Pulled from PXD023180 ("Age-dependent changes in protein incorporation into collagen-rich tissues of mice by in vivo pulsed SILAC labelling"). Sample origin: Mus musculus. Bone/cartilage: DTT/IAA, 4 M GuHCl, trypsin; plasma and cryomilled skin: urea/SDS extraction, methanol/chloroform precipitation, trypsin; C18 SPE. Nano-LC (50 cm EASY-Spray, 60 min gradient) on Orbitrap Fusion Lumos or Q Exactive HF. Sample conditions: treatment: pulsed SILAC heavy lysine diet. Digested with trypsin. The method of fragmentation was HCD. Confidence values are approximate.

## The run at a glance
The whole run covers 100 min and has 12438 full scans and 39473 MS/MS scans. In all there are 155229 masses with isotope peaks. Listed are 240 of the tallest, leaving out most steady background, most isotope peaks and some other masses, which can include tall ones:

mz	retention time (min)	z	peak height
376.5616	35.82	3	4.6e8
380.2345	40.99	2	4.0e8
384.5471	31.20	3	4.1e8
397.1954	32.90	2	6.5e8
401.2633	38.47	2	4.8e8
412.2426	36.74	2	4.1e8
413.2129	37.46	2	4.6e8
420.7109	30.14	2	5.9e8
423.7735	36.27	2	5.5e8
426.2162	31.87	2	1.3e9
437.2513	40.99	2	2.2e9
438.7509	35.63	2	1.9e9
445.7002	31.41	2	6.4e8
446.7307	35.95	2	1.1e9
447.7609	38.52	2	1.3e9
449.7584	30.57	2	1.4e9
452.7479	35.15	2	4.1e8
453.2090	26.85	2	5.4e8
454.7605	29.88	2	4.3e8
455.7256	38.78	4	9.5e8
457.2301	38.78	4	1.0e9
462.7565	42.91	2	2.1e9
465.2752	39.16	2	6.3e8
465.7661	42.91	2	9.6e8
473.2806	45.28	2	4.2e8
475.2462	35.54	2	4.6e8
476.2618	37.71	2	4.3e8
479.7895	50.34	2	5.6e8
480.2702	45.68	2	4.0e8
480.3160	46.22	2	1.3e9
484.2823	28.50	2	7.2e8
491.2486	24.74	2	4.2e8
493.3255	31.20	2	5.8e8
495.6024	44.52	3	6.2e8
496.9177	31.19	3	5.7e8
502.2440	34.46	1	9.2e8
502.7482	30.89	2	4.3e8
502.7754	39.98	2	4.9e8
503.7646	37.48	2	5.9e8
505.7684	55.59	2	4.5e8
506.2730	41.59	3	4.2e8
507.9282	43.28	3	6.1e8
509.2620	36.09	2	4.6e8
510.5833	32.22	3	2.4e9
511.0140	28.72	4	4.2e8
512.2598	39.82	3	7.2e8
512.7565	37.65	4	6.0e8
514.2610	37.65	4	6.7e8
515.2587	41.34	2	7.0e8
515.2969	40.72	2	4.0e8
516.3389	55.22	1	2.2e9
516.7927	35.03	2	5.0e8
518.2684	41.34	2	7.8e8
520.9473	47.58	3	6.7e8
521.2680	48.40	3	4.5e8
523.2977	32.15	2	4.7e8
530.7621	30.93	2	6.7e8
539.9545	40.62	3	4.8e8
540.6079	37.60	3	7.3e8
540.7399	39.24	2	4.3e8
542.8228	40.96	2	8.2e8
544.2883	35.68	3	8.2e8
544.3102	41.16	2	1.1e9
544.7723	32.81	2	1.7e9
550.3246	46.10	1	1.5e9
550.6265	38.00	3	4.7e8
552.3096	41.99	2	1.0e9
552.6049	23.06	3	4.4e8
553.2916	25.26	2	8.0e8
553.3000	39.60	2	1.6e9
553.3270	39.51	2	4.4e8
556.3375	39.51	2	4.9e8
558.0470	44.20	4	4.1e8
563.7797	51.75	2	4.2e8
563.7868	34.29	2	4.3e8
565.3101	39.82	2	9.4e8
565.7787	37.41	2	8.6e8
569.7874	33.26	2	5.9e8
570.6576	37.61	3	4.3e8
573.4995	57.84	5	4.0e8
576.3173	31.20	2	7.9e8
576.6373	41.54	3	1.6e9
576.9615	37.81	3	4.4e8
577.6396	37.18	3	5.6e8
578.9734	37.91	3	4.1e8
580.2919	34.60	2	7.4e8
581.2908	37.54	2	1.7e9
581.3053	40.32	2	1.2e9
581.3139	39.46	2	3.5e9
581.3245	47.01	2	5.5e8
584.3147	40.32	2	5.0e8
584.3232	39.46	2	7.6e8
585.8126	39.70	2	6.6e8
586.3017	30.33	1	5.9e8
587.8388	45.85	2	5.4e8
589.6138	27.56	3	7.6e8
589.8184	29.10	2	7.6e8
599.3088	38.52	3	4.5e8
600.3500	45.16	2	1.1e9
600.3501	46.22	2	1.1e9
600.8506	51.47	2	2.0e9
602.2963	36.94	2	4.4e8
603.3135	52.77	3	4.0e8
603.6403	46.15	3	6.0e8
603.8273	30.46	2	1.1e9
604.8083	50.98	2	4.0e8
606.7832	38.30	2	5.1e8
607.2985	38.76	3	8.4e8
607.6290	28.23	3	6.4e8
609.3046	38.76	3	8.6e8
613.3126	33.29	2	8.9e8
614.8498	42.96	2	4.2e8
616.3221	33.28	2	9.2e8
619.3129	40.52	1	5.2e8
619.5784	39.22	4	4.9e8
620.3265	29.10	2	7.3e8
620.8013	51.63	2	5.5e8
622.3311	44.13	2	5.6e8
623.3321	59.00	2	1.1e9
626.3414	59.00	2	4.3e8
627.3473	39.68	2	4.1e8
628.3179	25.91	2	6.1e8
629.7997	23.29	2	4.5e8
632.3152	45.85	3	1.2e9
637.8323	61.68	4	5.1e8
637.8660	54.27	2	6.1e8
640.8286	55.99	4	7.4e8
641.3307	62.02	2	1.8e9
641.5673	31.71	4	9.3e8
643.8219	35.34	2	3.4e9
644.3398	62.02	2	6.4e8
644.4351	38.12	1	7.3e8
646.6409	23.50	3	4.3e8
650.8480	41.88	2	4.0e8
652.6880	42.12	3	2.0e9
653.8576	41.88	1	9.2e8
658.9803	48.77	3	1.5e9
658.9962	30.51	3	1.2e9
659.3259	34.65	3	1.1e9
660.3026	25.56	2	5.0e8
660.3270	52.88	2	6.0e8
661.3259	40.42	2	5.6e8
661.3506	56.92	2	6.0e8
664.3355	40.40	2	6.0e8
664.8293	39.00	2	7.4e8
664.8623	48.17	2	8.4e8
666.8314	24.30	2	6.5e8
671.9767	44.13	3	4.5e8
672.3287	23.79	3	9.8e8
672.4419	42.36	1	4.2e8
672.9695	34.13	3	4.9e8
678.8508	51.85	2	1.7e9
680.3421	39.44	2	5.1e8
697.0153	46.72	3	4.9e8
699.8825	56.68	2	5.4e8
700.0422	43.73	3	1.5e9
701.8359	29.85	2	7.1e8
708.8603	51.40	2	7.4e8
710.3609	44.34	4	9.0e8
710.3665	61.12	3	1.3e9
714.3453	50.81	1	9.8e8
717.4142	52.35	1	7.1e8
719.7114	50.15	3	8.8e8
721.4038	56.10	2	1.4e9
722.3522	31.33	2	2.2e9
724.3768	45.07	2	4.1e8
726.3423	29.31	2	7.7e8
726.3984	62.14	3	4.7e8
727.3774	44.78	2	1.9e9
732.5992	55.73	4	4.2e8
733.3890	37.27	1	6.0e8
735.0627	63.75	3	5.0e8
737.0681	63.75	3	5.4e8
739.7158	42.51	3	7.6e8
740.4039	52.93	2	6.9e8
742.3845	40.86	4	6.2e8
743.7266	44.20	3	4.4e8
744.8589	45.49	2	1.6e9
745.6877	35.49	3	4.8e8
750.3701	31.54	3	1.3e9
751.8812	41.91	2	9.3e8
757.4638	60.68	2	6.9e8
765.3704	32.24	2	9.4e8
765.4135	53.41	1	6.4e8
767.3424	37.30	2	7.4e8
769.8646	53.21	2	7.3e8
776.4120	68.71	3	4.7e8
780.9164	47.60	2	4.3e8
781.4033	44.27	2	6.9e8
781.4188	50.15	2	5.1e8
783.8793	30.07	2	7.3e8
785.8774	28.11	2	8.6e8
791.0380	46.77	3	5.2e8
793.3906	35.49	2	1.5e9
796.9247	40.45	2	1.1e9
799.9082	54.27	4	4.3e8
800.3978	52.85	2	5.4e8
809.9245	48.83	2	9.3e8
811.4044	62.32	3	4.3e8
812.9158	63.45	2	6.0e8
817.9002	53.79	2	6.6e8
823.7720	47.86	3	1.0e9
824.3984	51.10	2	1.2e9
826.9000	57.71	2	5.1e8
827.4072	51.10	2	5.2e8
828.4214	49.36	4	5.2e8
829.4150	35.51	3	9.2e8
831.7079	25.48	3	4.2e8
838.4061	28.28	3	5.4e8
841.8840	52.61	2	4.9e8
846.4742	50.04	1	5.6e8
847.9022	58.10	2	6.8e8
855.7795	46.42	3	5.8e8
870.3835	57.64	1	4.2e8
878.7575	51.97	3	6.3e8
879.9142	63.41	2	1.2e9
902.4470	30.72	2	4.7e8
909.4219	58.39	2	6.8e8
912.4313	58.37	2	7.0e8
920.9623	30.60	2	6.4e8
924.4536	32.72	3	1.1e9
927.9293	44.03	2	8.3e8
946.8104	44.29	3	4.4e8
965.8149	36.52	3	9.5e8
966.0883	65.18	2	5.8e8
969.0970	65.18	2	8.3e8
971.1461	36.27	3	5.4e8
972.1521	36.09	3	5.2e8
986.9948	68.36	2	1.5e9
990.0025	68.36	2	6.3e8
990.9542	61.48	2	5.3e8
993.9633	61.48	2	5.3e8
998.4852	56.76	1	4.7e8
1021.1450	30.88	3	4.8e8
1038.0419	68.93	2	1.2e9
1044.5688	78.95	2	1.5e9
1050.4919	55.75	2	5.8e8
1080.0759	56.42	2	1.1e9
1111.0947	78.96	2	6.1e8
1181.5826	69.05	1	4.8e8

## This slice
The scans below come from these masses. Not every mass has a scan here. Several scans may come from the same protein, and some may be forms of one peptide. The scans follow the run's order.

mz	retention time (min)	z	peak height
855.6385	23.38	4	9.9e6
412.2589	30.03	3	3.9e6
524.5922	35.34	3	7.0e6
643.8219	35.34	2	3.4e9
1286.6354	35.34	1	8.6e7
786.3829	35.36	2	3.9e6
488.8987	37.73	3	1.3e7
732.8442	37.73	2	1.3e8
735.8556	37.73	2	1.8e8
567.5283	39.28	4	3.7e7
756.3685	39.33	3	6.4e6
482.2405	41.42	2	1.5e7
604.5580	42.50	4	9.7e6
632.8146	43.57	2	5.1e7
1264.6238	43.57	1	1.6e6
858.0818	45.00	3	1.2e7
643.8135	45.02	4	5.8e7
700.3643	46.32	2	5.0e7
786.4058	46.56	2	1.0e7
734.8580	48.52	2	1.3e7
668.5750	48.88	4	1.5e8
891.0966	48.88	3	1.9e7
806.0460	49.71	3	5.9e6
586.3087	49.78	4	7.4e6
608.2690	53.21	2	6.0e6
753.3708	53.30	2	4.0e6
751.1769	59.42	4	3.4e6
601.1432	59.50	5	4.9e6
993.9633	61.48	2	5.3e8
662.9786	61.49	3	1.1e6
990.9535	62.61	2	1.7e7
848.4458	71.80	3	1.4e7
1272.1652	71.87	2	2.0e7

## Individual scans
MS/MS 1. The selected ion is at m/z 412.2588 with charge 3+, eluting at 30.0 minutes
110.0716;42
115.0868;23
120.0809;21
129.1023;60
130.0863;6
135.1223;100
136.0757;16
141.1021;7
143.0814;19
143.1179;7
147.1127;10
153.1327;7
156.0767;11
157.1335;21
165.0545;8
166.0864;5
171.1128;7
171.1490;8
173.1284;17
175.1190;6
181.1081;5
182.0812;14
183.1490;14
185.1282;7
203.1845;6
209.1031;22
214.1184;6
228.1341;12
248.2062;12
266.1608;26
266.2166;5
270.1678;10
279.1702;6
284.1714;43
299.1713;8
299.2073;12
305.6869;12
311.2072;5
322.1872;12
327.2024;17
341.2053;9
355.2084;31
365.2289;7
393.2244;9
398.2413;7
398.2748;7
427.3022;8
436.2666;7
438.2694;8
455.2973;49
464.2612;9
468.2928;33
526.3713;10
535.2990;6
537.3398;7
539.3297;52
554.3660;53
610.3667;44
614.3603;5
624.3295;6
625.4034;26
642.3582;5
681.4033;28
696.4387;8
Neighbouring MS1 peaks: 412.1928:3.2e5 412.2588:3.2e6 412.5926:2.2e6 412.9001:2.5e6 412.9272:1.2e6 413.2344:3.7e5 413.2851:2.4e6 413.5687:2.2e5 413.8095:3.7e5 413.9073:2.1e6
Best candidate: KVVAGVAAALAHK (firm, 99%)
Marked peaks: 129.1023 -> y1-H2O+, 554.3660 -> b6+, 539.3297 -> y5+, 455.2973 -> b5+, 610.3667 -> y6+, 284.1714 -> y2+, 110.0716 -> imm. H, 468.2928 -> y4+, 355.2084 -> y3+, 681.4033 -> y7+, 266.1608 -> y2-H2O+, 625.4034 -> b7+, 115.0868 -> int(AA-CO), 209.1031 -> int(AH), 157.1335 -> int(AL-CO), 143.0814 -> int(AA), 327.2024 -> int(VVAG), 228.1341 -> int(VAG), 305.6869 -> y6++, 322.1872 -> int(LAH), 526.3713 -> a6+, 147.1127 -> y1+, 270.1678 -> y5++, 393.2244 -> int(ALAH), 341.2053 -> y7++, 696.4387 -> b8+, 438.2694 -> b5-NH3+, 427.3022 -> a5+, 299.1713 -> int(AGVA), 143.1179 -> int(VA-CO), 171.1128 -> int(VA), 537.3398 -> b6-NH3+, 185.1282 -> int(AL), 398.2748 -> b4+, 130.0863 -> y1-NH3+, 214.1184 -> int(AAA), 181.1081 -> int(AH-CO)

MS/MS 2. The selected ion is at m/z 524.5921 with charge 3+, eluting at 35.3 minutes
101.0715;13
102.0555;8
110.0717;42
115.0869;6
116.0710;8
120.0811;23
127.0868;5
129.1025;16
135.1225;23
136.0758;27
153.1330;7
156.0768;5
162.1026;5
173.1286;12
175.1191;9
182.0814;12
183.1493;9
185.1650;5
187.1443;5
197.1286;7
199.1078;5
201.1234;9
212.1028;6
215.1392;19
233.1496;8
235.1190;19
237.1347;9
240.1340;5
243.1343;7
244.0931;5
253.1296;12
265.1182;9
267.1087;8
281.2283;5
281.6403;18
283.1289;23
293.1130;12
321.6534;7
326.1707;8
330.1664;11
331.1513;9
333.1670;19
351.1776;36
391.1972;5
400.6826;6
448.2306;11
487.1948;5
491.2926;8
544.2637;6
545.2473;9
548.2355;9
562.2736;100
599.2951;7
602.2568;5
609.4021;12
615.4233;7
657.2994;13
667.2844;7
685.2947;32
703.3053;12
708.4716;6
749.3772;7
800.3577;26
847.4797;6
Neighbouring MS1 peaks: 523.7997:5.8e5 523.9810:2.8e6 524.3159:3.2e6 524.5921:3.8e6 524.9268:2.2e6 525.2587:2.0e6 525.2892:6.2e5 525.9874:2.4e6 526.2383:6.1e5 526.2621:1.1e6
Best candidate: NPHVNPLPTGYEHP (firm, 99%)
Marked peaks: 562.2736 -> b5+, 110.0717 -> imm. H, 351.1776 -> int(HVN), 685.2947 -> y6-H2O+, 136.0758 -> imm. Y, 800.3577 -> y7+, 235.1190 -> y2-H2O+, 281.6403 -> b5++, 293.1130 -> int(YE), 253.1296 -> y2+, 703.3053 -> y6+, 448.2306 -> b4+, 330.1664 -> b6++, 265.1182 -> int(YE-CO), 548.2355 -> int(PTGYE), 545.2473 -> b5-NH3+, 331.1513 -> b3-H2O+, 237.1347 -> int(HV), 102.0555 -> imm. E, 116.0710 -> y1+, 267.1087 -> int(EH), 321.6534 -> b6-NH3++, 212.1028 -> b2+, 544.2637 -> b5-H2O+, 400.6826 -> y7++, 487.1948 -> int(GYEH), 199.1078 -> int(PT), 602.2568 -> y5+

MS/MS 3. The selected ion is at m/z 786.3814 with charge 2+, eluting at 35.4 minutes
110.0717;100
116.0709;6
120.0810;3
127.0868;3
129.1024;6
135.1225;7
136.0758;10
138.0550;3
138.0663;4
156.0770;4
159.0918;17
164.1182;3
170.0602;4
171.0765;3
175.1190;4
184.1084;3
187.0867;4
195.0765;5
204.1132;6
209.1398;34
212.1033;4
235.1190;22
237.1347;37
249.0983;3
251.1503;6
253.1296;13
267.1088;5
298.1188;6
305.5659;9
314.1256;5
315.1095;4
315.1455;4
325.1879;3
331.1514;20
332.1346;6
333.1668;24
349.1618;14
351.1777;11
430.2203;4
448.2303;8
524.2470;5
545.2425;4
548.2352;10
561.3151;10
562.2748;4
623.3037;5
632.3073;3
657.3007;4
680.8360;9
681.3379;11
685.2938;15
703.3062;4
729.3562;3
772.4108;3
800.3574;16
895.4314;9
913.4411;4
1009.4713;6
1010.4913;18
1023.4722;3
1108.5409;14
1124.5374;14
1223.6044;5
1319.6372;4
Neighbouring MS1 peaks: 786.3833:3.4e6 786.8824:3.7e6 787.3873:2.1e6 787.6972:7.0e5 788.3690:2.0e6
The same neutral mass as scan 2, at another charge and at about the same time. Shared peaks include scan 2's b2+, b4+, b5+, y1+, y2+, y6+ and y7+.
Best candidate: NPHVNPLPTGYEHP (firm, 99%)
Marked peaks: 110.0717 -> imm. H, 237.1347 -> int(HV), 209.1398 -> int(HV-CO), 235.1190 -> y2-H2O+, 331.1514 -> b3-H2O+, 1010.4913 -> y9+, 800.3574 -> y7+, 685.2938 -> y6-H2O+, 1124.5374 -> y10+, 349.1618 -> b3+, 253.1296 -> y2+, 351.1777 -> int(HVN), 681.3379 -> y12++ isotope, 136.0758 -> imm. Y, 548.2352 -> int(PTGYE), 680.8360 -> y12++, 895.4314 -> y8-H2O+, 448.2303 -> b4+, 116.0709 -> y1+, 332.1346 -> b3-NH3+, 267.1088 -> int(EH), 1223.6044 -> y11+, 195.0765 -> b2-NH3+, 1319.6372 -> b12+, 913.4411 -> y8+, 212.1033 -> b2+, 430.2203 -> b4-H2O+, 562.2748 -> b5+, 703.3062 -> y6+, 184.1084 -> a2+, 772.4108 -> b7+, 249.0983 -> int(EH-H2O), 325.1879 -> int(NPL), 729.3562 -> y13++

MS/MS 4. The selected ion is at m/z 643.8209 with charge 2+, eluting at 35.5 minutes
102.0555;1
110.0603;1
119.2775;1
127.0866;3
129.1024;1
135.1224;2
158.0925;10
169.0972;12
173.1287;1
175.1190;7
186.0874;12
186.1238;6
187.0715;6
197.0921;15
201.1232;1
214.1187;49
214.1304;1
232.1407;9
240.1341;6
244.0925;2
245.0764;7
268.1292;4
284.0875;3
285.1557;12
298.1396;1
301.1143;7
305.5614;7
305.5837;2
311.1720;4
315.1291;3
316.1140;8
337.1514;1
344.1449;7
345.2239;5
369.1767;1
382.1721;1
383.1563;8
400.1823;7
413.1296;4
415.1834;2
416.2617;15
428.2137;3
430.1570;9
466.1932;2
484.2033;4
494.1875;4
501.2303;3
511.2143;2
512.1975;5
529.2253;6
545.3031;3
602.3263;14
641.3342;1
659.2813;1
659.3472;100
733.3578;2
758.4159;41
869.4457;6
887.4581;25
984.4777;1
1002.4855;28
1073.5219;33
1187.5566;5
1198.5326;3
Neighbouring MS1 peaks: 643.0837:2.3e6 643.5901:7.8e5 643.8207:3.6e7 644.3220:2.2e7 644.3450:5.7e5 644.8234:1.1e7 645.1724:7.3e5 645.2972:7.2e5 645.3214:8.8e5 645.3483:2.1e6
Best candidate: VNADEVGGEALGR (firm, 99%)
Marked peaks: 659.3472 -> y7+, 214.1187 -> b2+, 758.4159 -> y8+, 1073.5219 -> y11+, 1002.4855 -> y10+, 887.4581 -> y9+, 416.2617 -> y4+, 197.0921 -> b2-NH3+, 602.3263 -> y6+, 186.0874 -> int(NA), 285.1557 -> b3+, 158.0925 -> y1-NH3+, 430.1570 -> int(NADE), 232.1407 -> y2+, 383.1563 -> b4-NH3+, 316.1140 -> int(ADE), 175.1190 -> y1+, 301.1143 -> int(NAD), 245.0764 -> int(DE), 344.1449 -> int(DEV), 400.1823 -> b4+, 529.2253 -> b5+, 186.1238 -> a2+, 187.0715 -> int(AD), 869.4457 -> y9-H2O+, 1187.5566 -> y12+, 345.2239 -> y3+, 512.1975 -> b5-NH3+, 268.1292 -> b3-NH3+, 545.3031 -> y5+, 315.1291 -> int(GGEA), 501.2303 -> a5+, 415.1834 -> int(ADEV), 244.0925 -> int(GGE), 511.2143 -> b5-H2O+, 214.1304 -> y2-H2O+, 984.4777 -> y10-H2O+, 102.0555 -> imm. E, 641.3342 -> y7-H2O+, 382.1721 -> b4-H2O+

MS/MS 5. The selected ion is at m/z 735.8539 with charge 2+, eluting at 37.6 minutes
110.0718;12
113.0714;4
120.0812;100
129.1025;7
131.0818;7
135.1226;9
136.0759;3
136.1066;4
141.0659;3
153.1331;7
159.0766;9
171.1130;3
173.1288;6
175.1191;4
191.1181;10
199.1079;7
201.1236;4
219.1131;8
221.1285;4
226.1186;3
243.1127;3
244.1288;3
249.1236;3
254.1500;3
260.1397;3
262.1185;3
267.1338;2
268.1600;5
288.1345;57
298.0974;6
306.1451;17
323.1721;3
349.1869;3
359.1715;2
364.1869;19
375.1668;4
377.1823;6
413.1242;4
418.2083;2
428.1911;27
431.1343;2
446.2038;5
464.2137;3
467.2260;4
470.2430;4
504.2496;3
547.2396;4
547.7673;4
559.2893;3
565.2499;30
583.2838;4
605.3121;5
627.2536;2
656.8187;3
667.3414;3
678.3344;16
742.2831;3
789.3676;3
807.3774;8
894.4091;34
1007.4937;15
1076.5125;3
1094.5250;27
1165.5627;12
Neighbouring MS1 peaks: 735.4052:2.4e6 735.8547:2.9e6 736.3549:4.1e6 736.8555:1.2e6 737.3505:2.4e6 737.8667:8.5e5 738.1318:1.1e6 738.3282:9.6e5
Best candidate: GTFASLSELHC[Carbamidomethyl]DK[Label:13C(6)] (firm, 99%)
Marked peaks: 120.0812 -> imm. F, 288.1345 -> b3-H2O+, 894.4091 -> y7+, 565.2499 -> y4+, 428.1911 -> y3+, 1094.5250 -> y9+, 306.1451 -> b3+, 678.3344 -> y5+, 1007.4937 -> y8+, 1165.5627 -> y10+, 110.0718 -> imm. H, 191.1181 -> int(FA-CO), 159.0766 -> b2+, 135.1226 -> y1-H2O+, 219.1131 -> int(FA), 807.3774 -> y6+, 131.0818 -> a2+, 153.1331 -> y1+, 377.1823 -> b4+, 173.1288 -> int(SL-CO), 298.0974 -> int(HC[Carbamidomethyl]), 446.2038 -> b5-H2O+, 268.1600 -> y2+, 201.1236 -> int(SL), 547.7673 -> y9++, 413.1242 -> int(HC[Carbamidomethyl]D), 467.2260 -> int(SELH), 583.2838 -> y10++, 136.1066 -> y1-NH3+, 547.2396 -> y4-H2O+, 221.1285 -> int(TF-CO), 141.0659 -> b2-H2O+, 349.1869 -> a4+, 464.2137 -> b5+, 656.8187 -> y11++, 249.1236 -> int(TF), 789.3676 -> y6-H2O+, 1076.5125 -> y9-H2O+, 504.2496 -> y8++, 559.2893 -> b6-H2O+, 359.1715 -> b4-H2O+

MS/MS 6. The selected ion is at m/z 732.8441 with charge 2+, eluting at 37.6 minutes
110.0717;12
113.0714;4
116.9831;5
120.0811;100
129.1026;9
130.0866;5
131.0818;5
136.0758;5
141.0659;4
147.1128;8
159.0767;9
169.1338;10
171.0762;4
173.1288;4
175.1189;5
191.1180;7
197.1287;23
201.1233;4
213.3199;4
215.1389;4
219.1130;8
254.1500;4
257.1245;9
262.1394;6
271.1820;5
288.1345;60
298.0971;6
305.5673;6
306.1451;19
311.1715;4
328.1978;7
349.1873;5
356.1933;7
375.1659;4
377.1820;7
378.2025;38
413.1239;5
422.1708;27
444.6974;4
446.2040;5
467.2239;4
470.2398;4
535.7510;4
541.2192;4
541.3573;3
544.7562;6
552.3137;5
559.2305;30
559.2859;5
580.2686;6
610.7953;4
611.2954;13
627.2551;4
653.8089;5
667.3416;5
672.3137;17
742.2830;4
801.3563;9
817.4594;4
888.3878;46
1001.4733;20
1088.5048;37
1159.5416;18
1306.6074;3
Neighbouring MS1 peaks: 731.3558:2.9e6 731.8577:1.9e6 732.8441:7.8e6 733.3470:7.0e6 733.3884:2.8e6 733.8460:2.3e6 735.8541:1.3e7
Against scan 5, the neutral mass is about 6.02 Da lighter. Recurring here: that scan's b2+, b3+ and b4+. Moved by the same mass: scan 5's y1+ to 147.1128, y2+ to 262.1394, y3+ to 422.1708, y4+ to 559.2305, y5+ to 672.3137.
Best candidate: GTFASLSELHC[Carbamidomethyl]DK (firm, 99%)
Marked peaks: 120.0811 -> imm. F, 288.1345 -> b3-H2O+, 888.3878 -> y7+, 1088.5048 -> y9+, 559.2305 -> y4+, 422.1708 -> y3+, 1001.4733 -> y8+, 306.1451 -> b3+, 1159.5416 -> y10+, 672.3137 -> y5+, 110.0717 -> imm. H, 129.1026 -> y1-H2O+, 159.0767 -> b2+, 801.3563 -> y6+, 219.1130 -> int(FA), 147.1128 -> y1+, 377.1820 -> b4+, 191.1180 -> int(FA-CO), 298.0971 -> int(HC[Carbamidomethyl]), 544.7562 -> y9++, 580.2686 -> y10++, 262.1394 -> y2+, 446.2040 -> b5-H2O+, 131.0818 -> a2+, 349.1873 -> a4+, 653.8089 -> y11++, 130.0866 -> y1-NH3+, 413.1239 -> int(HC[Carbamidomethyl]D), 559.2859 -> b6-H2O+, 173.1288 -> int(SL-CO), 541.2192 -> y4-H2O+, 201.1233 -> int(SL), 467.2239 -> int(SELH), 535.7510 -> y9-H2O++, 444.6974 -> y7++, 141.0659 -> b2-H2O+, 1306.6074 -> y11+

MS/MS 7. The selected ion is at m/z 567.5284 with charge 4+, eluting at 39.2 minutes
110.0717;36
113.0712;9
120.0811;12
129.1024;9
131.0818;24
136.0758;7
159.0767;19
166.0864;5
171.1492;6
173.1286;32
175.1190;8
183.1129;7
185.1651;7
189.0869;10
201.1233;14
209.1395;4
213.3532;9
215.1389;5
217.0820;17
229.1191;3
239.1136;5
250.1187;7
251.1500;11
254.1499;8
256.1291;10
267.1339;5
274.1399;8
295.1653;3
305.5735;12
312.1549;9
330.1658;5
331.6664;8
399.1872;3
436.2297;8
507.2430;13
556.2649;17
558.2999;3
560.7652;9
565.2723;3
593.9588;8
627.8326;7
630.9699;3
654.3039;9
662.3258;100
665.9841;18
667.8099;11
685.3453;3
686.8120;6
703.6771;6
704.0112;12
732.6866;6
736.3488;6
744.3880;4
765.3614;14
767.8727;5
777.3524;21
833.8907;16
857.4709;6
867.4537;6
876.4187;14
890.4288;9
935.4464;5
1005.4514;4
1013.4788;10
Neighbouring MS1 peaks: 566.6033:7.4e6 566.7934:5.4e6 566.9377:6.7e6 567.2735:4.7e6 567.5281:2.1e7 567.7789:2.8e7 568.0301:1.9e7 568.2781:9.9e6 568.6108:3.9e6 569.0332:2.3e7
Best candidate: ASLSELHC[Carbamidomethyl]DKLHVDPENFR (firm, 99%)
Marked peaks: 662.3258 -> y5+, 110.0717 -> imm. H, 173.1286 -> int(SL-CO), 131.0818 -> a2+, 777.3524 -> y6+, 159.0767 -> b2+, 665.9841 -> y16+++, 217.0820 -> int(SE), 556.2649 -> y13+++, 833.8907 -> y13++, 876.4187 -> y7+, 765.3614 -> y12++, 201.1233 -> int(SL), 507.2430 -> y8++, 704.0112 -> y17+++ isotope, 120.0811 -> imm. F, 251.1500 -> int(LH), 189.0869 -> int(SE-CO), 1013.4788 -> y8+, 312.1549 -> int(VDP), 890.4288 -> y14++, 175.1190 -> y1+, 593.9588 -> y14+++, 436.2297 -> y3+, 254.1499 -> b3-H2O+, 331.6664 -> y5++, 183.1129 -> int(SL-H2O), 627.8326 -> y10++, 732.6866 -> y18+++, 703.6771 -> y17+++, 330.1658 -> int(LSE), 565.2723 -> y4+, 685.3453 -> y11++

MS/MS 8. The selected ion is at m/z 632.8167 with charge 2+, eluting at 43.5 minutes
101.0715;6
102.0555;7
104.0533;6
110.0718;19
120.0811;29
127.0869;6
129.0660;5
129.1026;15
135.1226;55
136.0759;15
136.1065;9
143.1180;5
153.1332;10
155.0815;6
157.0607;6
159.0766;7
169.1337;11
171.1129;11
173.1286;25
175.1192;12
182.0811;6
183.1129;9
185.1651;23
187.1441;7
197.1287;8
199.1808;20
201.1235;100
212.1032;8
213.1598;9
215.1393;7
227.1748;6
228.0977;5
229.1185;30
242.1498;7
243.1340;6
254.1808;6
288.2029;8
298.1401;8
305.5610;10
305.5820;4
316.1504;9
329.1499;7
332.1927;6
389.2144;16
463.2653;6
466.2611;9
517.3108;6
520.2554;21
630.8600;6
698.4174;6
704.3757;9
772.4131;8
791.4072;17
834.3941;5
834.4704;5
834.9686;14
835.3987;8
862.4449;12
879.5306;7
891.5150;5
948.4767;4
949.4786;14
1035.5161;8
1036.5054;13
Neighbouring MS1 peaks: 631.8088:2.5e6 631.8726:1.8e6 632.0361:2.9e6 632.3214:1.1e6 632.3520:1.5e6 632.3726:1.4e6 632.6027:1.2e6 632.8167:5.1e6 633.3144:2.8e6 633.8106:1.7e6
Best candidate: DLSSASAIMGNAK (firm, 99%)
Marked peaks: 201.1235 -> a2+, 229.1185 -> b2+, 520.2554 -> y5+, 791.4072 -> y8+, 389.2144 -> y4+, 129.1026 -> y1-H2O+, 949.4786 -> y10+, 1036.5054 -> y11+, 862.4449 -> y9+, 316.1504 -> b3+, 704.3757 -> y7+, 298.1401 -> b3-H2O+, 104.0533 -> imm. M, 332.1927 -> y3+

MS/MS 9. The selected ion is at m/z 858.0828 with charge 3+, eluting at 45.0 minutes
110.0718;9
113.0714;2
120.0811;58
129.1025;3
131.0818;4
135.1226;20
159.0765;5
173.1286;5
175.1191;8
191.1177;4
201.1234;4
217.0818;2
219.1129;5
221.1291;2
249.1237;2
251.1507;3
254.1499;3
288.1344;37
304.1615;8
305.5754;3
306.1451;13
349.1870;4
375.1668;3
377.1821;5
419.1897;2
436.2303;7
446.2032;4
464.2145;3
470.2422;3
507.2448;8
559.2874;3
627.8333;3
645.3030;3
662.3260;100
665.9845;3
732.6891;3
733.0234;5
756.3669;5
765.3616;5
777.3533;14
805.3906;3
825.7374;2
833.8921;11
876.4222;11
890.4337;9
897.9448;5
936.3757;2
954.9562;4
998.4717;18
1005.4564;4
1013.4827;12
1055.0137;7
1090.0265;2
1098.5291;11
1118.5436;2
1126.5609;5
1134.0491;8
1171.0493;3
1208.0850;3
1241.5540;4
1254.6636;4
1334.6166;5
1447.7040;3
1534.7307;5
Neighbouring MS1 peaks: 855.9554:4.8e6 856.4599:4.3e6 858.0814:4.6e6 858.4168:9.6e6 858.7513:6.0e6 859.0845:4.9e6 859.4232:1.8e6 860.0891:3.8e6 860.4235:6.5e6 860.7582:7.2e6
Relative to scan 7, the neutral mass is about 305.14 Da heavier. The peaks in common include scan 7's y6+, y7+, y8+, y8++, y10++, y12++, y13++ and y14++. Moved by the same mass, divided by the ion's charge: scan 7's b2+ to 464.2145 (b5+ here), y17+++ to 805.3906 (y20+++ here).
Best candidate: GTFASLSELHC[Carbamidomethyl]DKLHVDPENFR (firm, 99%)
Marked peaks: 662.3260 -> y5+, 120.0811 -> imm. F, 288.1344 -> b3-H2O+, 998.4717 -> y16++, 777.3533 -> y6+, 306.1451 -> b3+, 1013.4827 -> y8+, 1098.5291 -> y18++, 876.4222 -> y7+, 833.8921 -> y13++, 110.0718 -> imm. H, 890.4337 -> y14++, 507.2448 -> y8++, 1134.0491 -> y19++, 175.1191 -> y1+, 436.2303 -> y3+, 1055.0137 -> y17++, 1126.5609 -> y9+, 159.0765 -> b2+, 756.3669 -> y19+++, 219.1129 -> int(FA), 765.3616 -> y12++, 377.1821 -> b4+, 173.1286 -> int(SL-CO), 131.0818 -> a2+, 446.2032 -> b5-H2O+, 954.9562 -> y15++, 1254.6636 -> y10+, 191.1177 -> int(FA-CO), 349.1870 -> a4+, 201.1234 -> int(SL), 464.2145 -> b5+, 251.1507 -> int(LH), 805.3906 -> y20+++, 559.2874 -> b6-H2O+, 627.8333 -> y10++, 645.3030 -> y5-NH3+, 249.1237 -> int(TF), 217.0818 -> int(SE), 221.1291 -> int(TF-CO), 1090.0265 -> y18-NH3++

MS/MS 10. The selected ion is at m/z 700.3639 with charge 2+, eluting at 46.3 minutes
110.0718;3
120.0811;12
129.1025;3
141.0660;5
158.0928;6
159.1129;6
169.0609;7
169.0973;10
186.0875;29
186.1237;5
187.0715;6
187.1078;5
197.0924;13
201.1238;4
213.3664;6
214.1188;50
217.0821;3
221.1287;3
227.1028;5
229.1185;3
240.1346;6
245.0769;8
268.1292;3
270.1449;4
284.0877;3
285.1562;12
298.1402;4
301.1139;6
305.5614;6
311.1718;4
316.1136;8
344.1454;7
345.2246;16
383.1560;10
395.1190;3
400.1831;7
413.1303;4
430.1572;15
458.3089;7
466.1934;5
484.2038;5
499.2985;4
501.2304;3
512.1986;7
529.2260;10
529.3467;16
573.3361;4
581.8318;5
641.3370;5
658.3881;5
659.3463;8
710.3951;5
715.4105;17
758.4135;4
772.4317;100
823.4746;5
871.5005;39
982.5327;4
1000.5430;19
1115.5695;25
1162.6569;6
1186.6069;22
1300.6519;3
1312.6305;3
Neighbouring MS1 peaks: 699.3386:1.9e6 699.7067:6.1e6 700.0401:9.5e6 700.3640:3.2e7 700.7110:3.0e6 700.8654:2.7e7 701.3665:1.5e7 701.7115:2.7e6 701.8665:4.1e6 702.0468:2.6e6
Against scan 4, the neutral mass is about 113.09 Da heavier. The peaks in common include that scan's b2+, b3+, b4+ and b5+. Shifted by that mass: scan 4's y2+ to 345.2246 (y3+ here), y3+ to 458.3089 (y4+ here), y4+ to 529.3467 (y5+ here), y5+ to 658.3881 (y6+ here), y6+ to 715.4105 (y7+ here).
Best candidate: VNADEVGGEALGRL (firm, 99%)
Marked peaks: 772.4317 -> y8+, 214.1188 -> b2+, 871.5005 -> y9+, 186.0875 -> int(NA), 1115.5695 -> y11+, 1186.6069 -> y12+, 1000.5430 -> y10+, 715.4105 -> y7+, 345.2246 -> y3+, 529.3467 -> y5+, 430.1572 -> int(NADE), 197.0924 -> b2-NH3+, 285.1562 -> b3+, 529.2260 -> b5+, 383.1560 -> b4-NH3+, 316.1136 -> int(ADE), 245.0769 -> int(DE), 458.3089 -> y4+, 512.1986 -> b5-NH3+, 400.1831 -> b4+, 344.1454 -> int(DEV), 158.0928 -> int(NA-CO), 301.1139 -> int(NAD), 187.0715 -> int(AD), 186.1237 -> a2+, 658.3881 -> y6+, 982.5327 -> y10-H2O+, 201.1238 -> int(EV-CO), 1300.6519 -> y13+, 501.2304 -> a5+, 217.0821 -> int(DE-CO), 229.1185 -> int(EV), 268.1292 -> b3-NH3+

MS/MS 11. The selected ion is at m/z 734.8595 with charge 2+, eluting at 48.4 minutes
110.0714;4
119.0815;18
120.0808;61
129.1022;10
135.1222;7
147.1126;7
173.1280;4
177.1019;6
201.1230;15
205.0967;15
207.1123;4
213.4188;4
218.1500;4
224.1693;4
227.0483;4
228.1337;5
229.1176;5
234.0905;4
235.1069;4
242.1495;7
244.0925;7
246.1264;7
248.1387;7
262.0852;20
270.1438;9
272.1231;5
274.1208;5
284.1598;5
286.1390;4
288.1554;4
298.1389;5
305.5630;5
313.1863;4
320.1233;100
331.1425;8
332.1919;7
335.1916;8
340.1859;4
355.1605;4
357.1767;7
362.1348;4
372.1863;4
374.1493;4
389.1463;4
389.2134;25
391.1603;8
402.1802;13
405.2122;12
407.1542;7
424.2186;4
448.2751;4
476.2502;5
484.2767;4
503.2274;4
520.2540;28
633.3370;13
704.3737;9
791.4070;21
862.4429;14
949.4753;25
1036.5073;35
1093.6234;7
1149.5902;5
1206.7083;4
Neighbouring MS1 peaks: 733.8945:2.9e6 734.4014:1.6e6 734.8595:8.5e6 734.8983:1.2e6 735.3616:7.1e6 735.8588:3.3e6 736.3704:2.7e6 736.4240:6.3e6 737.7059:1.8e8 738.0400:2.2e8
Relative to scan 8, this peptide measures about 204.09 Da heavier. The peaks in common include scan 8's y3+, y4+, y5+, y7+, y8+, y9+ and y11+.
Best candidate: FGDLSSASAIMGNAK (firm, 99%)
Marked peaks: 320.1233 -> b3+, 120.0808 -> imm. F, 1036.5073 -> y11+, 520.2540 -> y5+, 389.2134 -> y4+, 791.4070 -> y8+, 205.0967 -> b2+, 201.1230 -> y2-NH3+, 862.4429 -> y9+, 633.3370 -> y6+, 129.1022 -> y1-H2O+, 704.3737 -> y7+, 270.1438 -> int(LSS-H2O), 332.1919 -> y3+, 147.1126 -> y1+, 177.1019 -> a2+, 229.1176 -> int(DL), 1149.5902 -> y12+, 218.1500 -> y2+, 288.1554 -> int(LSS), 372.1863 -> y4-NH3+, 286.1390 -> int(GDL), 374.1493 -> int(MGNA), 503.2274 -> y5-NH3+

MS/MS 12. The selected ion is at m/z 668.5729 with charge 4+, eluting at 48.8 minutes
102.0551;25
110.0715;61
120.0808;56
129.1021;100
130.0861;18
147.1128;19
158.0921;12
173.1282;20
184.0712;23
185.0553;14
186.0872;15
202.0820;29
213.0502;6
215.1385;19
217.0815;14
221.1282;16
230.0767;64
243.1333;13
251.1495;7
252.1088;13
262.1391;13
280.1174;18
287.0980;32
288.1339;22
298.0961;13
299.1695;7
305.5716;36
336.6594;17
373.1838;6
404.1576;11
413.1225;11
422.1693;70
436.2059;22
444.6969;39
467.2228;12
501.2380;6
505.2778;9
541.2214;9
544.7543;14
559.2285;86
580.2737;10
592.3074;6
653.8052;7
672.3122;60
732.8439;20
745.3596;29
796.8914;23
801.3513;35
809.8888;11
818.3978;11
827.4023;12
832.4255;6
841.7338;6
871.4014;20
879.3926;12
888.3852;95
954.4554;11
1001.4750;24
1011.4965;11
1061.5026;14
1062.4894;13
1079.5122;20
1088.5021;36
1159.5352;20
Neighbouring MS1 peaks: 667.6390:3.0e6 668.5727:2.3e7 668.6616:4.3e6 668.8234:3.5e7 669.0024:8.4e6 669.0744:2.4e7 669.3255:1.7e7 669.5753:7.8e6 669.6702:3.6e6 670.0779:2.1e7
Against scan 6, the neutral mass is about 1206.59 Da heavier. Shared peaks include scan 6's y7+, y7++, y8+, y9+, y9++, y10+, y10++ and y11++.
Best candidate: NDGLNHLDSLKGTFASLSELHC[Carbamidomethyl]DK (firm, 99%)
Marked peaks: 129.1021 -> y1-H2O+, 888.3852 -> y7+, 559.2285 -> y4+, 422.1693 -> y3+, 230.0767 -> b2+, 110.0715 -> imm. H, 672.3122 -> y5+, 120.0808 -> imm. F, 444.6969 -> y7++, 1088.5021 -> y9+, 801.3513 -> y6+, 287.0980 -> b3+, 202.0820 -> a2+, 102.0551 -> imm. E, 1001.4750 -> y8+, 796.8914 -> y14++, 436.2059 -> y11+++, 1079.5122 -> b10+, 1159.5352 -> y10+, 732.8439 -> y13++, 147.1128 -> y1+, 215.1385 -> int(EL-CO), 280.1174 -> y4++, 130.0861 -> y1-NH3+, 336.6594 -> y5++, 217.0815 -> int(SE), 544.7543 -> y9++, 1061.5026 -> b10-H2O+, 252.1088 -> int(NH), 1062.4894 -> b10-NH3+, 298.0961 -> int(HC[Carbamidomethyl]), 262.1391 -> y2+, 243.1333 -> int(EL), 827.4023 -> b16-NH3++, 879.3926 -> b8+, 467.2228 -> int(SELH), 404.1576 -> y3-H2O+, 954.4554 -> y17++, 413.1225 -> int(HC[Carbamidomethyl]D), 580.2737 -> y10++, 541.2214 -> y4-H2O+, 653.8052 -> y11++, 251.1495 -> int(HL), 213.0502 -> b2-NH3+, 501.2380 -> y8++

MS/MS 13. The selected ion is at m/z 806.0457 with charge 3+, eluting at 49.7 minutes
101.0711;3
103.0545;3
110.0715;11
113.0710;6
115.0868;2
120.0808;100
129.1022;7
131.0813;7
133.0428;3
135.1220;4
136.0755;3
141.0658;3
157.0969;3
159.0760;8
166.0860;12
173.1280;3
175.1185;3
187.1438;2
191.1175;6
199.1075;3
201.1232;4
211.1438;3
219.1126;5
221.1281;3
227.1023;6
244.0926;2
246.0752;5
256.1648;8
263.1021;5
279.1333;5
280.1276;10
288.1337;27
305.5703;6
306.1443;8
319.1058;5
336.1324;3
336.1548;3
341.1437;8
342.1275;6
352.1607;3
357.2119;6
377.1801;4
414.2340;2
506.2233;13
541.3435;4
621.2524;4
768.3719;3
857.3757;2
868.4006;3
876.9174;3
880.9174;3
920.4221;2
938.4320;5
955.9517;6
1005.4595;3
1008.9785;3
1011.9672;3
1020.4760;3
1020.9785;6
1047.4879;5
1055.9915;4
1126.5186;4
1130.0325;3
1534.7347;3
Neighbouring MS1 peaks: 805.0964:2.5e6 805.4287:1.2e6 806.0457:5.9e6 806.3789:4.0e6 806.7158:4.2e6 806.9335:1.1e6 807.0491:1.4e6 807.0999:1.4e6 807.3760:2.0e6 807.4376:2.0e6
Against scan 9, this peptide measures about 156.11 Da lighter. Recurring here: scan 9's b2+, b3+ and b4+. Shifted by that mass, divided by the ion's charge: scan 9's y3+ to 280.1276 (y2+ here), y5+ to 506.2233 (y4+ here), y6+ to 621.2524 (y5+ here), y8+ to 857.3757 (y7+ here), y16++ to 920.4221 (y15++ here).
Best candidate: GTFASLSELHC[Carbamidomethyl]DKLHVDPENF (firm, 99%)
Marked peaks: 120.0808 -> imm. F, 288.1337 -> b3-H2O+, 506.2233 -> y4+, 166.0860 -> y1+, 110.0715 -> imm. H, 280.1276 -> y2+, 306.1443 -> b3+, 341.1437 -> int(PEN), 159.0760 -> b2+, 131.0813 -> a2+, 227.1023 -> int(PE), 342.1275 -> int(DPE), 191.1175 -> int(FA-CO), 357.2119 -> int(DKL), 1020.9785 -> y17++ isotope, 955.9517 -> b17++, 219.1126 -> int(FA), 263.1021 -> y2-NH3+, 1047.4879 -> y18-NH3++, 1055.9915 -> y18++, 201.1232 -> int(SL), 377.1801 -> b4+, 621.2524 -> y5+, 868.4006 -> y14-NH3++, 352.1607 -> int(HVD), 1020.4760 -> y17++, 173.1280 -> int(SL-CO), 133.0428 -> imm. C(cam), 199.1075 -> int(PE-CO), 1011.9672 -> y17-NH3++, 141.0658 -> b2-H2O+, 920.4221 -> y15++, 857.3757 -> y7+, 244.0926 -> int(EN)

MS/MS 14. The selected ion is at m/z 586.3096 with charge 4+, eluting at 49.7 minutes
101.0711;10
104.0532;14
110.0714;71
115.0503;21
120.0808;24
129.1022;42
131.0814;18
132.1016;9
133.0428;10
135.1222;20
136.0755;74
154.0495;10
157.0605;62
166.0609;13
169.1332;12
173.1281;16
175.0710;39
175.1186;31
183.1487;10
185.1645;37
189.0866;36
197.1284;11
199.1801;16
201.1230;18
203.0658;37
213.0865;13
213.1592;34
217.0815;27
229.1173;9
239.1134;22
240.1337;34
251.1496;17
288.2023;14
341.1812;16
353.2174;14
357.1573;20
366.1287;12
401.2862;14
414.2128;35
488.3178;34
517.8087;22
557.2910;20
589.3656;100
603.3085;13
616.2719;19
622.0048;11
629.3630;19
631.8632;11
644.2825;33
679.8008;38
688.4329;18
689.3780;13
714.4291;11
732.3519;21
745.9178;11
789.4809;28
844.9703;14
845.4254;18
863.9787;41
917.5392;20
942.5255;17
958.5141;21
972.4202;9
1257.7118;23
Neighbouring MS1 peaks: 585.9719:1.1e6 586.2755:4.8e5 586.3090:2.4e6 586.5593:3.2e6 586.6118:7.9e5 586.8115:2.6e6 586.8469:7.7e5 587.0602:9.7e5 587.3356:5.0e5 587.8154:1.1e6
Best candidate: SDYIHPVC[Carbamidomethyl]LPDKQTVTSLLR (firm, 99%)
Marked peaks: 589.3656 -> y5+, 136.0755 -> imm. Y, 110.0714 -> imm. H, 863.9787 -> y15++, 175.0710 -> a2+, 203.0658 -> b2+, 189.0866 -> int(TS), 414.2128 -> int(YIH), 488.3178 -> y4+, 175.1186 -> y1+, 789.4809 -> y7+, 1257.7118 -> y11+, 357.1573 -> int(PVC[Carbamidomethyl]), 917.5392 -> y8+, 629.3630 -> y11++, 616.2719 -> b5+, 688.4329 -> y6+, 201.1230 -> int(TV), 251.1496 -> int(IH), 173.1281 -> int(TV-CO), 341.1812 -> int(PDK), 288.2023 -> y2+, 401.2862 -> y3+, 213.0865 -> int(PD), 366.1287 -> b3+, 169.1332 -> int(PV-CO), 622.0048 -> y16+++, 197.1284 -> int(PV), 101.0711 -> imm. Q, 133.0428 -> imm. C(cam), 972.4202 -> b8+

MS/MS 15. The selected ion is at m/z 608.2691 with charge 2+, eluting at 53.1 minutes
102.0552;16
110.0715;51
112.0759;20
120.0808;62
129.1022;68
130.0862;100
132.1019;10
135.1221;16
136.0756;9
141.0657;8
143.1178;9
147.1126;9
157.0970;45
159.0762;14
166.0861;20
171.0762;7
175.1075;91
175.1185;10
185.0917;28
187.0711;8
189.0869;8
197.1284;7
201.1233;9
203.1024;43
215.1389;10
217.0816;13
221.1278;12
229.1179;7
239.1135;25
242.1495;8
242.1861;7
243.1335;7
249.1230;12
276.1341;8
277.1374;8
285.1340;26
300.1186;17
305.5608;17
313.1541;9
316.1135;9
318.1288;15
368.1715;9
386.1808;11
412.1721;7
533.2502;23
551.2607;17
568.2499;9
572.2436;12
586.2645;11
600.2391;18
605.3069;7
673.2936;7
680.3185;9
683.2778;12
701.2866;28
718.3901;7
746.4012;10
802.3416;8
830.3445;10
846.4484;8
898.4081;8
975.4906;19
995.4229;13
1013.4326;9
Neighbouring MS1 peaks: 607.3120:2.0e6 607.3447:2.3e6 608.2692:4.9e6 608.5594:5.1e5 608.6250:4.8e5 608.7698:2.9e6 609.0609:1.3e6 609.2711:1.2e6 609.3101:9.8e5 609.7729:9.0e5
Best candidate: TTDAEFHTFF (firm, 99%)
Marked peaks: 175.1075 -> a2+, 120.0808 -> imm. F, 110.0715 -> imm. H, 203.1024 -> b2+, 185.0917 -> b2-H2O+, 533.2502 -> y4-H2O+, 166.0861 -> y1+, 551.2607 -> y4+, 300.1186 -> b3-H2O+, 102.0552 -> imm. E, 318.1288 -> b3+, 995.4229 -> y8-H2O+, 386.1808 -> int(FHT), 313.1541 -> y2+, 680.3185 -> y5-H2O+, 1013.4326 -> y8+, 368.1715 -> int(FHT-H2O), 316.1135 -> int(DAE), 802.3416 -> b7+, 898.4081 -> y7+

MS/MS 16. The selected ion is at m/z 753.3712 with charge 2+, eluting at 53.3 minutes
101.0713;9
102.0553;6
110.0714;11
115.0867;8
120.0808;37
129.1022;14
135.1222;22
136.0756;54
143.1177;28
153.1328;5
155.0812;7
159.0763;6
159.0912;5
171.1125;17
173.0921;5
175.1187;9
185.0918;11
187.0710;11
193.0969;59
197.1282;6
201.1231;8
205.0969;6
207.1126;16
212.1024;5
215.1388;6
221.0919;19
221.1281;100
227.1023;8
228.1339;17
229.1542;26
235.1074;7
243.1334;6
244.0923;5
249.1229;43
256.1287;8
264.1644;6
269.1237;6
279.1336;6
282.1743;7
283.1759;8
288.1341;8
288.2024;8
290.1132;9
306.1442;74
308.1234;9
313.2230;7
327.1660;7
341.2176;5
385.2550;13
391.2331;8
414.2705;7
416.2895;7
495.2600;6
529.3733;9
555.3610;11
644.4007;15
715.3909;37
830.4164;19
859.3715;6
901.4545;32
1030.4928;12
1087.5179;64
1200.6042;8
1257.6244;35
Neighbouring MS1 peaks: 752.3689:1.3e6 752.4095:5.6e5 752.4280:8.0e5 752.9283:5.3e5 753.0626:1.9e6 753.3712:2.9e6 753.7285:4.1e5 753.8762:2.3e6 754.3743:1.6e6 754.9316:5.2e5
Best candidate: TFGLGEADC[Carbamidomethyl]GLRPL (firm, 99%)
Marked peaks: 221.1281 -> a2+, 306.1442 -> b3+, 1087.5179 -> y10+, 249.1229 -> b2+, 120.0808 -> imm. F, 715.3909 -> y6+, 1257.6244 -> y12+, 901.4545 -> y8+, 143.1177 -> int(GL-CO), 229.1542 -> y2+, 830.4164 -> y7+, 171.1125 -> int(GL), 228.1339 -> int(GLG), 385.2550 -> y3+, 1030.4928 -> y9+, 187.0710 -> int(GE), 555.3610 -> y5+, 288.1341 -> b3-H2O+, 1200.6042 -> y11+, 102.0553 -> imm. E, 205.0969 -> int(FG), 159.0763 -> int(GE-CO)

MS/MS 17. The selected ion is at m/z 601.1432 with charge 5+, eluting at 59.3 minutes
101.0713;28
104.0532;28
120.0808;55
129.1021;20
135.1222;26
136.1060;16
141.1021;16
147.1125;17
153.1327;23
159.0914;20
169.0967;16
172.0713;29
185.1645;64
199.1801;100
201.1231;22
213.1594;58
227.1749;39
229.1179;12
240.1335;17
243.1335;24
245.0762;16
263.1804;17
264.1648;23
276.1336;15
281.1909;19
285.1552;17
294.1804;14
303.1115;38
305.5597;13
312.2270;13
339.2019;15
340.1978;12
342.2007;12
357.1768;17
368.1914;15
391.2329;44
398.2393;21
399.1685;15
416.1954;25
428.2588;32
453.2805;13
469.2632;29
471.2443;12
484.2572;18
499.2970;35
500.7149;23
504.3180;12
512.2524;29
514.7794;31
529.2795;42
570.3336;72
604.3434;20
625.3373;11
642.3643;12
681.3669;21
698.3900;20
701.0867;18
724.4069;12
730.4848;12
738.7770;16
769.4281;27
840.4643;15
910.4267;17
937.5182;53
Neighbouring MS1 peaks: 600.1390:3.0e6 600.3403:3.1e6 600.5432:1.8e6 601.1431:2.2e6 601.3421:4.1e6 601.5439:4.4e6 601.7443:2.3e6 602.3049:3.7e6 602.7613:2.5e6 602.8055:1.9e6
Best candidate: LLGNMIVIVLGHHLGK[Label:13C(6)]DFTPAAQAAFQK[Label:13C(6)] (good, 90%)
Marked peaks: 199.1801 -> a2+, 570.3336 -> y5+, 185.1645 -> int(IV-CO), 213.1594 -> int(IV), 120.0808 -> imm. F, 937.5182 -> y9+, 529.2795 -> b5+, 227.1749 -> b2+, 303.1115 -> int(GNM), 499.2970 -> y4+, 428.2588 -> y3+, 512.2524 -> b5-NH3+, 469.2632 -> y9++, 172.0713 -> int(GN), 104.0532 -> imm. M, 101.0713 -> imm. Q, 769.4281 -> y7+, 135.1222 -> y1-H2O+, 416.1954 -> int(LGNM), 153.1327 -> y1+, 264.1648 -> y2-NH3+, 681.3669 -> y6-NH3+, 398.2393 -> b4+, 698.3900 -> y6+, 281.1909 -> y2+, 263.1804 -> y2-H2O+, 285.1552 -> int(LGN), 240.1335 -> int(PAA), 169.0967 -> int(PA), 136.1060 -> y1-NH3+, 141.1021 -> int(PA-CO), 840.4643 -> y8+, 276.1336 -> int(FQ), 368.1914 -> int(PAAQ), 312.2270 -> int(VIV), 642.3643 -> b6+, 724.4069 -> b7-NH3+, 625.3373 -> b6-NH3+

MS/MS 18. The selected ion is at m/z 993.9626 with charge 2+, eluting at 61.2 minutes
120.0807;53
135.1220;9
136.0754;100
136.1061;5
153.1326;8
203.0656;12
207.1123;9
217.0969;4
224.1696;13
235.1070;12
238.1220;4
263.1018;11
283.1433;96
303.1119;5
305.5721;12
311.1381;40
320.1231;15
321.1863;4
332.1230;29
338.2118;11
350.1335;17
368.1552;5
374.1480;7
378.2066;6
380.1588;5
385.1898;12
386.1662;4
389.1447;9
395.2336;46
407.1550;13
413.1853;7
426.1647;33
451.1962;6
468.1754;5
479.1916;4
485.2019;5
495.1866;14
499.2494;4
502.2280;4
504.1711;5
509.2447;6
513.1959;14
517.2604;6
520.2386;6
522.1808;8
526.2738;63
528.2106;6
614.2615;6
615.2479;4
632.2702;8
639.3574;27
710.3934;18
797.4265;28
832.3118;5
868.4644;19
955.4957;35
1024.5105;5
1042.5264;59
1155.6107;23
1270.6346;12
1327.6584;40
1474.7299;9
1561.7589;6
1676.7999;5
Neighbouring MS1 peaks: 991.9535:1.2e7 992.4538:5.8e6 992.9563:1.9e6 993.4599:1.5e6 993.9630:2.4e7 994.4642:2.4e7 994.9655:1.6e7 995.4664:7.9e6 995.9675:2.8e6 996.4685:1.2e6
Best candidate: YFDSFGDLSSASAIMGNAK[Label:13C(6)] (firm, 99%)
Marked peaks: 136.0754 -> imm. Y, 283.1433 -> a2+, 526.2738 -> y5+, 1042.5264 -> y11+, 120.0807 -> imm. F, 395.2336 -> y4+, 1327.6584 -> y14+, 311.1381 -> b2+, 955.4957 -> y10+, 426.1647 -> b3+, 332.1230 -> int(FDS-H2O), 797.4265 -> y8+, 639.3574 -> y6+, 1155.6107 -> y12+, 868.4644 -> y9+, 710.3934 -> y7+, 350.1335 -> int(FDS), 320.1231 -> int(FGD), 495.1866 -> b4-H2O+, 513.1959 -> b4+, 224.1696 -> y2+, 407.1550 -> int(DSFG), 235.1070 -> int(SF), 1270.6346 -> y13+, 203.0656 -> int(DS), 338.2118 -> y3+, 263.1018 -> int(FD), 1474.7299 -> y15+, 207.1123 -> int(SF-CO), 135.1220 -> y1-H2O+, 153.1326 -> y1+, 374.1480 -> int(MGNA), 378.2066 -> y4-NH3+, 1561.7589 -> y16+, 509.2447 -> y5-NH3+, 485.2019 -> a4+, 136.1061 -> y1-NH3+, 832.3118 -> b7+, 303.1119 -> int(MGN), 1676.7999 -> y17+, 1024.5105 -> y11-H2O+, 321.1863 -> y3-NH3+, 217.0969 -> int(SF-H2O)

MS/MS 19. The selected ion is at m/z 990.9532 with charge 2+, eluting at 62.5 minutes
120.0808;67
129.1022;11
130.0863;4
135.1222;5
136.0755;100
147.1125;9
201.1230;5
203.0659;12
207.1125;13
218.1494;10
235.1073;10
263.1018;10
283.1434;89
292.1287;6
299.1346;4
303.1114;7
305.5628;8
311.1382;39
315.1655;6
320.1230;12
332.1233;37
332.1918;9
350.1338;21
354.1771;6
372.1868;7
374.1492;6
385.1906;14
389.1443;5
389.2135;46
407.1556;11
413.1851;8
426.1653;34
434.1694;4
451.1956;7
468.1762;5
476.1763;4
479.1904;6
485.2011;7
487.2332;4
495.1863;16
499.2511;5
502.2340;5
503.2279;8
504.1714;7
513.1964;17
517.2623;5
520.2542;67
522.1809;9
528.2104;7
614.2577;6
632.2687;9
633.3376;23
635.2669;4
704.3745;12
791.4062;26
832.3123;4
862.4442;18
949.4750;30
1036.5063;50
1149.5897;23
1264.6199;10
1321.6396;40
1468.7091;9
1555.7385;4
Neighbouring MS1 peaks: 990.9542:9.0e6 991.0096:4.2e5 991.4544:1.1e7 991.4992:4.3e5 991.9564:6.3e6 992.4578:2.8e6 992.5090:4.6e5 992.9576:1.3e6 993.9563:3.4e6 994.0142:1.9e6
Compared with scan 18, the neutral mass is about 6.02 Da lighter. Recurring here: that scan's b2+, b3+, b4+ and b7+. Moved by the same mass: scan 18's y1+ to 147.1125, y2+ to 218.1494, y3+ to 332.1918, y4+ to 389.2135, y5+ to 520.2542.
Best candidate: YFDSFGDLSSASAIMGNAK (firm, 99%)
Marked peaks: 136.0755 -> imm. Y, 283.1434 -> a2+, 120.0808 -> imm. F, 520.2542 -> y5+, 1036.5063 -> y11+, 389.2135 -> y4+, 1321.6396 -> y14+, 311.1382 -> b2+, 332.1233 -> int(FDS-H2O), 426.1653 -> b3+, 949.4750 -> y10+, 791.4062 -> y8+, 633.3376 -> y6+, 1149.5897 -> y12+, 350.1338 -> int(FDS), 862.4442 -> y9+, 513.1964 -> b4+, 495.1863 -> b4-H2O+, 207.1125 -> int(SF-CO), 704.3745 -> y7+, 320.1230 -> int(FGD), 203.0659 -> int(DS), 407.1556 -> int(DSFG), 129.1022 -> y1-H2O+, 263.1018 -> int(FD), 218.1494 -> y2+, 1264.6199 -> y13+, 235.1073 -> int(SF), 147.1125 -> y1+, 332.1918 -> y3+, 1468.7091 -> y15+, 503.2279 -> y5-NH3+, 303.1114 -> int(MGN), 485.2011 -> a4+, 372.1868 -> y4-NH3+, 374.1492 -> int(MGNA), 315.1655 -> y3-NH3+, 292.1287 -> int(SFG), 201.1230 -> y2-NH3+, 130.0863 -> y1-NH3+, 1555.7385 -> y16+, 832.3123 -> b7+

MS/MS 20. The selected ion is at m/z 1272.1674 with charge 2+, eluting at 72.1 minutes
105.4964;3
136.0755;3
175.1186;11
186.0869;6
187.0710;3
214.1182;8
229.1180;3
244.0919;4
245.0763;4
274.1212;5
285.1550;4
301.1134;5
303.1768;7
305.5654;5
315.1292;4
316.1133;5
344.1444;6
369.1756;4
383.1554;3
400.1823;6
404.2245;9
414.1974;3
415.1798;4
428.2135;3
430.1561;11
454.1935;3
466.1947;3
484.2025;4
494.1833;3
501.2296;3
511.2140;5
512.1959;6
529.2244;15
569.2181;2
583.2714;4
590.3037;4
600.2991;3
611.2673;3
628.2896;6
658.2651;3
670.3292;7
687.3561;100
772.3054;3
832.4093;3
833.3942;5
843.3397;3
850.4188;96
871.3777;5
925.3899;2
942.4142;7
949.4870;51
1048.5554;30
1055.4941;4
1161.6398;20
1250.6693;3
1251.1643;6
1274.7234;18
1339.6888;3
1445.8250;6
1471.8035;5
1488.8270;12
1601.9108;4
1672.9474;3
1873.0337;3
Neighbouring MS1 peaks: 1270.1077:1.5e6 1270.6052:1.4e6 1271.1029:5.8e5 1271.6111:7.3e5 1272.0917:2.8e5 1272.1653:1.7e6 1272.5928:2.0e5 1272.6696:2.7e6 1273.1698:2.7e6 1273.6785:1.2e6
Against scan 10, this peptide measures about 1143.61 Da heavier. Recurring here: scan 10's b2+, b3+, b4+ and b5+. Shifted by that mass: scan 10's y3+ to 1488.8270 (y12+ here), y4+ to 1601.9108 (y13+ here), y5+ to 1672.9474 (y14+ here).
Best candidate: VNADEVGGEALGR[Deamidated]LLVVYPWTQR (good, 90%)
Marked peaks: 687.3561 -> y5+, 850.4188 -> y6+, 949.4870 -> y7+, 1048.5554 -> y8+, 1161.6398 -> y9+, 1274.7234 -> y10+, 529.2244 -> b5+, 1488.8270 -> y12+, 430.1561 -> int(NADE), 175.1186 -> y1+, 404.2245 -> y3+, 214.1182 -> b2+, 942.4142 -> b10+, 670.3292 -> y5-NH3+, 303.1768 -> y2+, 344.1444 -> int(DEV), 400.1823 -> b4+, 512.1959 -> b5-NH3+, 186.0869 -> int(NA), 628.2896 -> b6+, 511.2140 -> b5-H2O+, 871.3777 -> b9+, 833.3942 -> y6-NH3+, 301.1134 -> int(NAD), 316.1133 -> int(ADE), 1471.8035 -> y12-NH3+, 245.0763 -> int(DE), 1055.4941 -> b11+, 1601.9108 -> y13+, 285.1550 -> b3+, 244.0919 -> int(GGE), 315.1292 -> int(GGEA), 415.1798 -> int(ADEV), 590.3037 -> y4+, 501.2296 -> a5+, 229.1180 -> int(EV), 611.2673 -> b6-NH3+, 832.4093 -> y6-H2O+, 1672.9474 -> y14+, 136.0755 -> imm. Y, 187.0710 -> int(AD), 383.1554 -> b4-NH3+, 600.2991 -> a6+, 925.3899 -> b10-NH3+

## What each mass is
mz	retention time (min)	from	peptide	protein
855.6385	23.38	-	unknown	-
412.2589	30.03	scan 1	KVVAGVAAALAHK	Hbb-bs
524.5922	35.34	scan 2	NPHVNPLPTGYEHP	Cox6a2
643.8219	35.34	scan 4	VNADEVGGEALGR	Hbb-bs
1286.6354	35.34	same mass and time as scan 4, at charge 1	VNADEVGGEALGR	Hbb-bs
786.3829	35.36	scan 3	NPHVNPLPTGYEHP	Cox6a2
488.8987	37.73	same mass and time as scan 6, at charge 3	GTFASLSELHC[Carbamidomethyl]DK	Hbb-bs (or a close relative)
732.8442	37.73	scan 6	GTFASLSELHC[Carbamidomethyl]DK	Hbb-bs (or a close relative)
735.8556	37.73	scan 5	GTFASLSELHC[Carbamidomethyl]DK[Label:13C(6)]	Hbb-bs (or a close relative)
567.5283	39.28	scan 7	ASLSELHC[Carbamidomethyl]DKLHVDPENFR	Hbb-bs (or a close relative)
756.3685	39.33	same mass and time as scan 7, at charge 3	ASLSELHC[Carbamidomethyl]DKLHVDPENFR	Hbb-bs (or a close relative)
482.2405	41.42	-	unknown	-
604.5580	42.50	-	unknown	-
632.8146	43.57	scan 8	DLSSASAIMGNAK	Hbb-bs
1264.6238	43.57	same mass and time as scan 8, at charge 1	DLSSASAIMGNAK	Hbb-bs
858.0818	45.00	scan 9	GTFASLSELHC[Carbamidomethyl]DKLHVDPENFR	Hbb-bs (or a close relative)
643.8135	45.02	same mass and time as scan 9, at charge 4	GTFASLSELHC[Carbamidomethyl]DKLHVDPENFR	Hbb-bs (or a close relative)
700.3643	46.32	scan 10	VNADEVGGEALGRL	Hbb-bs
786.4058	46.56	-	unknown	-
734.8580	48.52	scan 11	FGDLSSASAIMGNAK	Hbb-bs
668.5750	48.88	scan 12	NDGLNHLDSLKGTFASLSELHC[Carbamidomethyl]DK	Hbb-bs
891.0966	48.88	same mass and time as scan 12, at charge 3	NDGLNHLDSLKGTFASLSELHC[Carbamidomethyl]DK	Hbb-bs
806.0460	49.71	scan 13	GTFASLSELHC[Carbamidomethyl]DKLHVDPENF	Hbb-bs (or a close relative)
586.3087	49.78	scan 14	SDYIHPVC[Carbamidomethyl]LPDKQTVTSLLR	F2
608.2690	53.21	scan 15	TTDAEFHTFF	F2
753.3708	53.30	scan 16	TFGLGEADC[Carbamidomethyl]GLRPL	F2
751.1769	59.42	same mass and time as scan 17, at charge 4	LLGNMIVIVLGHHLGK[Label:13C(6)]DFTPAAQAAFQK[Label:13C(6)]	Hbb-bs
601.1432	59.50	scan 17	LLGNMIVIVLGHHLGK[Label:13C(6)]DFTPAAQAAFQK[Label:13C(6)]	Hbb-bs
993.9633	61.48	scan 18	YFDSFGDLSSASAIMGNAK[Label:13C(6)]	Hbb-bs
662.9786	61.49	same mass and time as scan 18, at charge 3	YFDSFGDLSSASAIMGNAK[Label:13C(6)]	Hbb-bs
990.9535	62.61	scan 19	YFDSFGDLSSASAIMGNAK	Hbb-bs
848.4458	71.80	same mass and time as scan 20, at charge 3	VNADEVGGEALGR[Deamidated]LLVVYPWTQR	Hbb-bs
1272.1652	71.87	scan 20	VNADEVGGEALGR[Deamidated]LLVVYPWTQR	Hbb-bs

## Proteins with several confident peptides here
- Scans 1, 4, 5, 6, 7, 8, 9, 10, 11, 12, 13, 17, 18, 19 and 20: 13 peptides of Beta-globin (Hbb-bs, A8DUK4). These scans cover residues 19-60 and 73-145 of its 147 residues. 4 of the peptides could also come from a close relative.
- Scans 14, 15 and 16: 3 peptides of Prothrombin (F2, P19221). These scans cover residues 312-321, 325-338 and 472-491 of its 618 residues.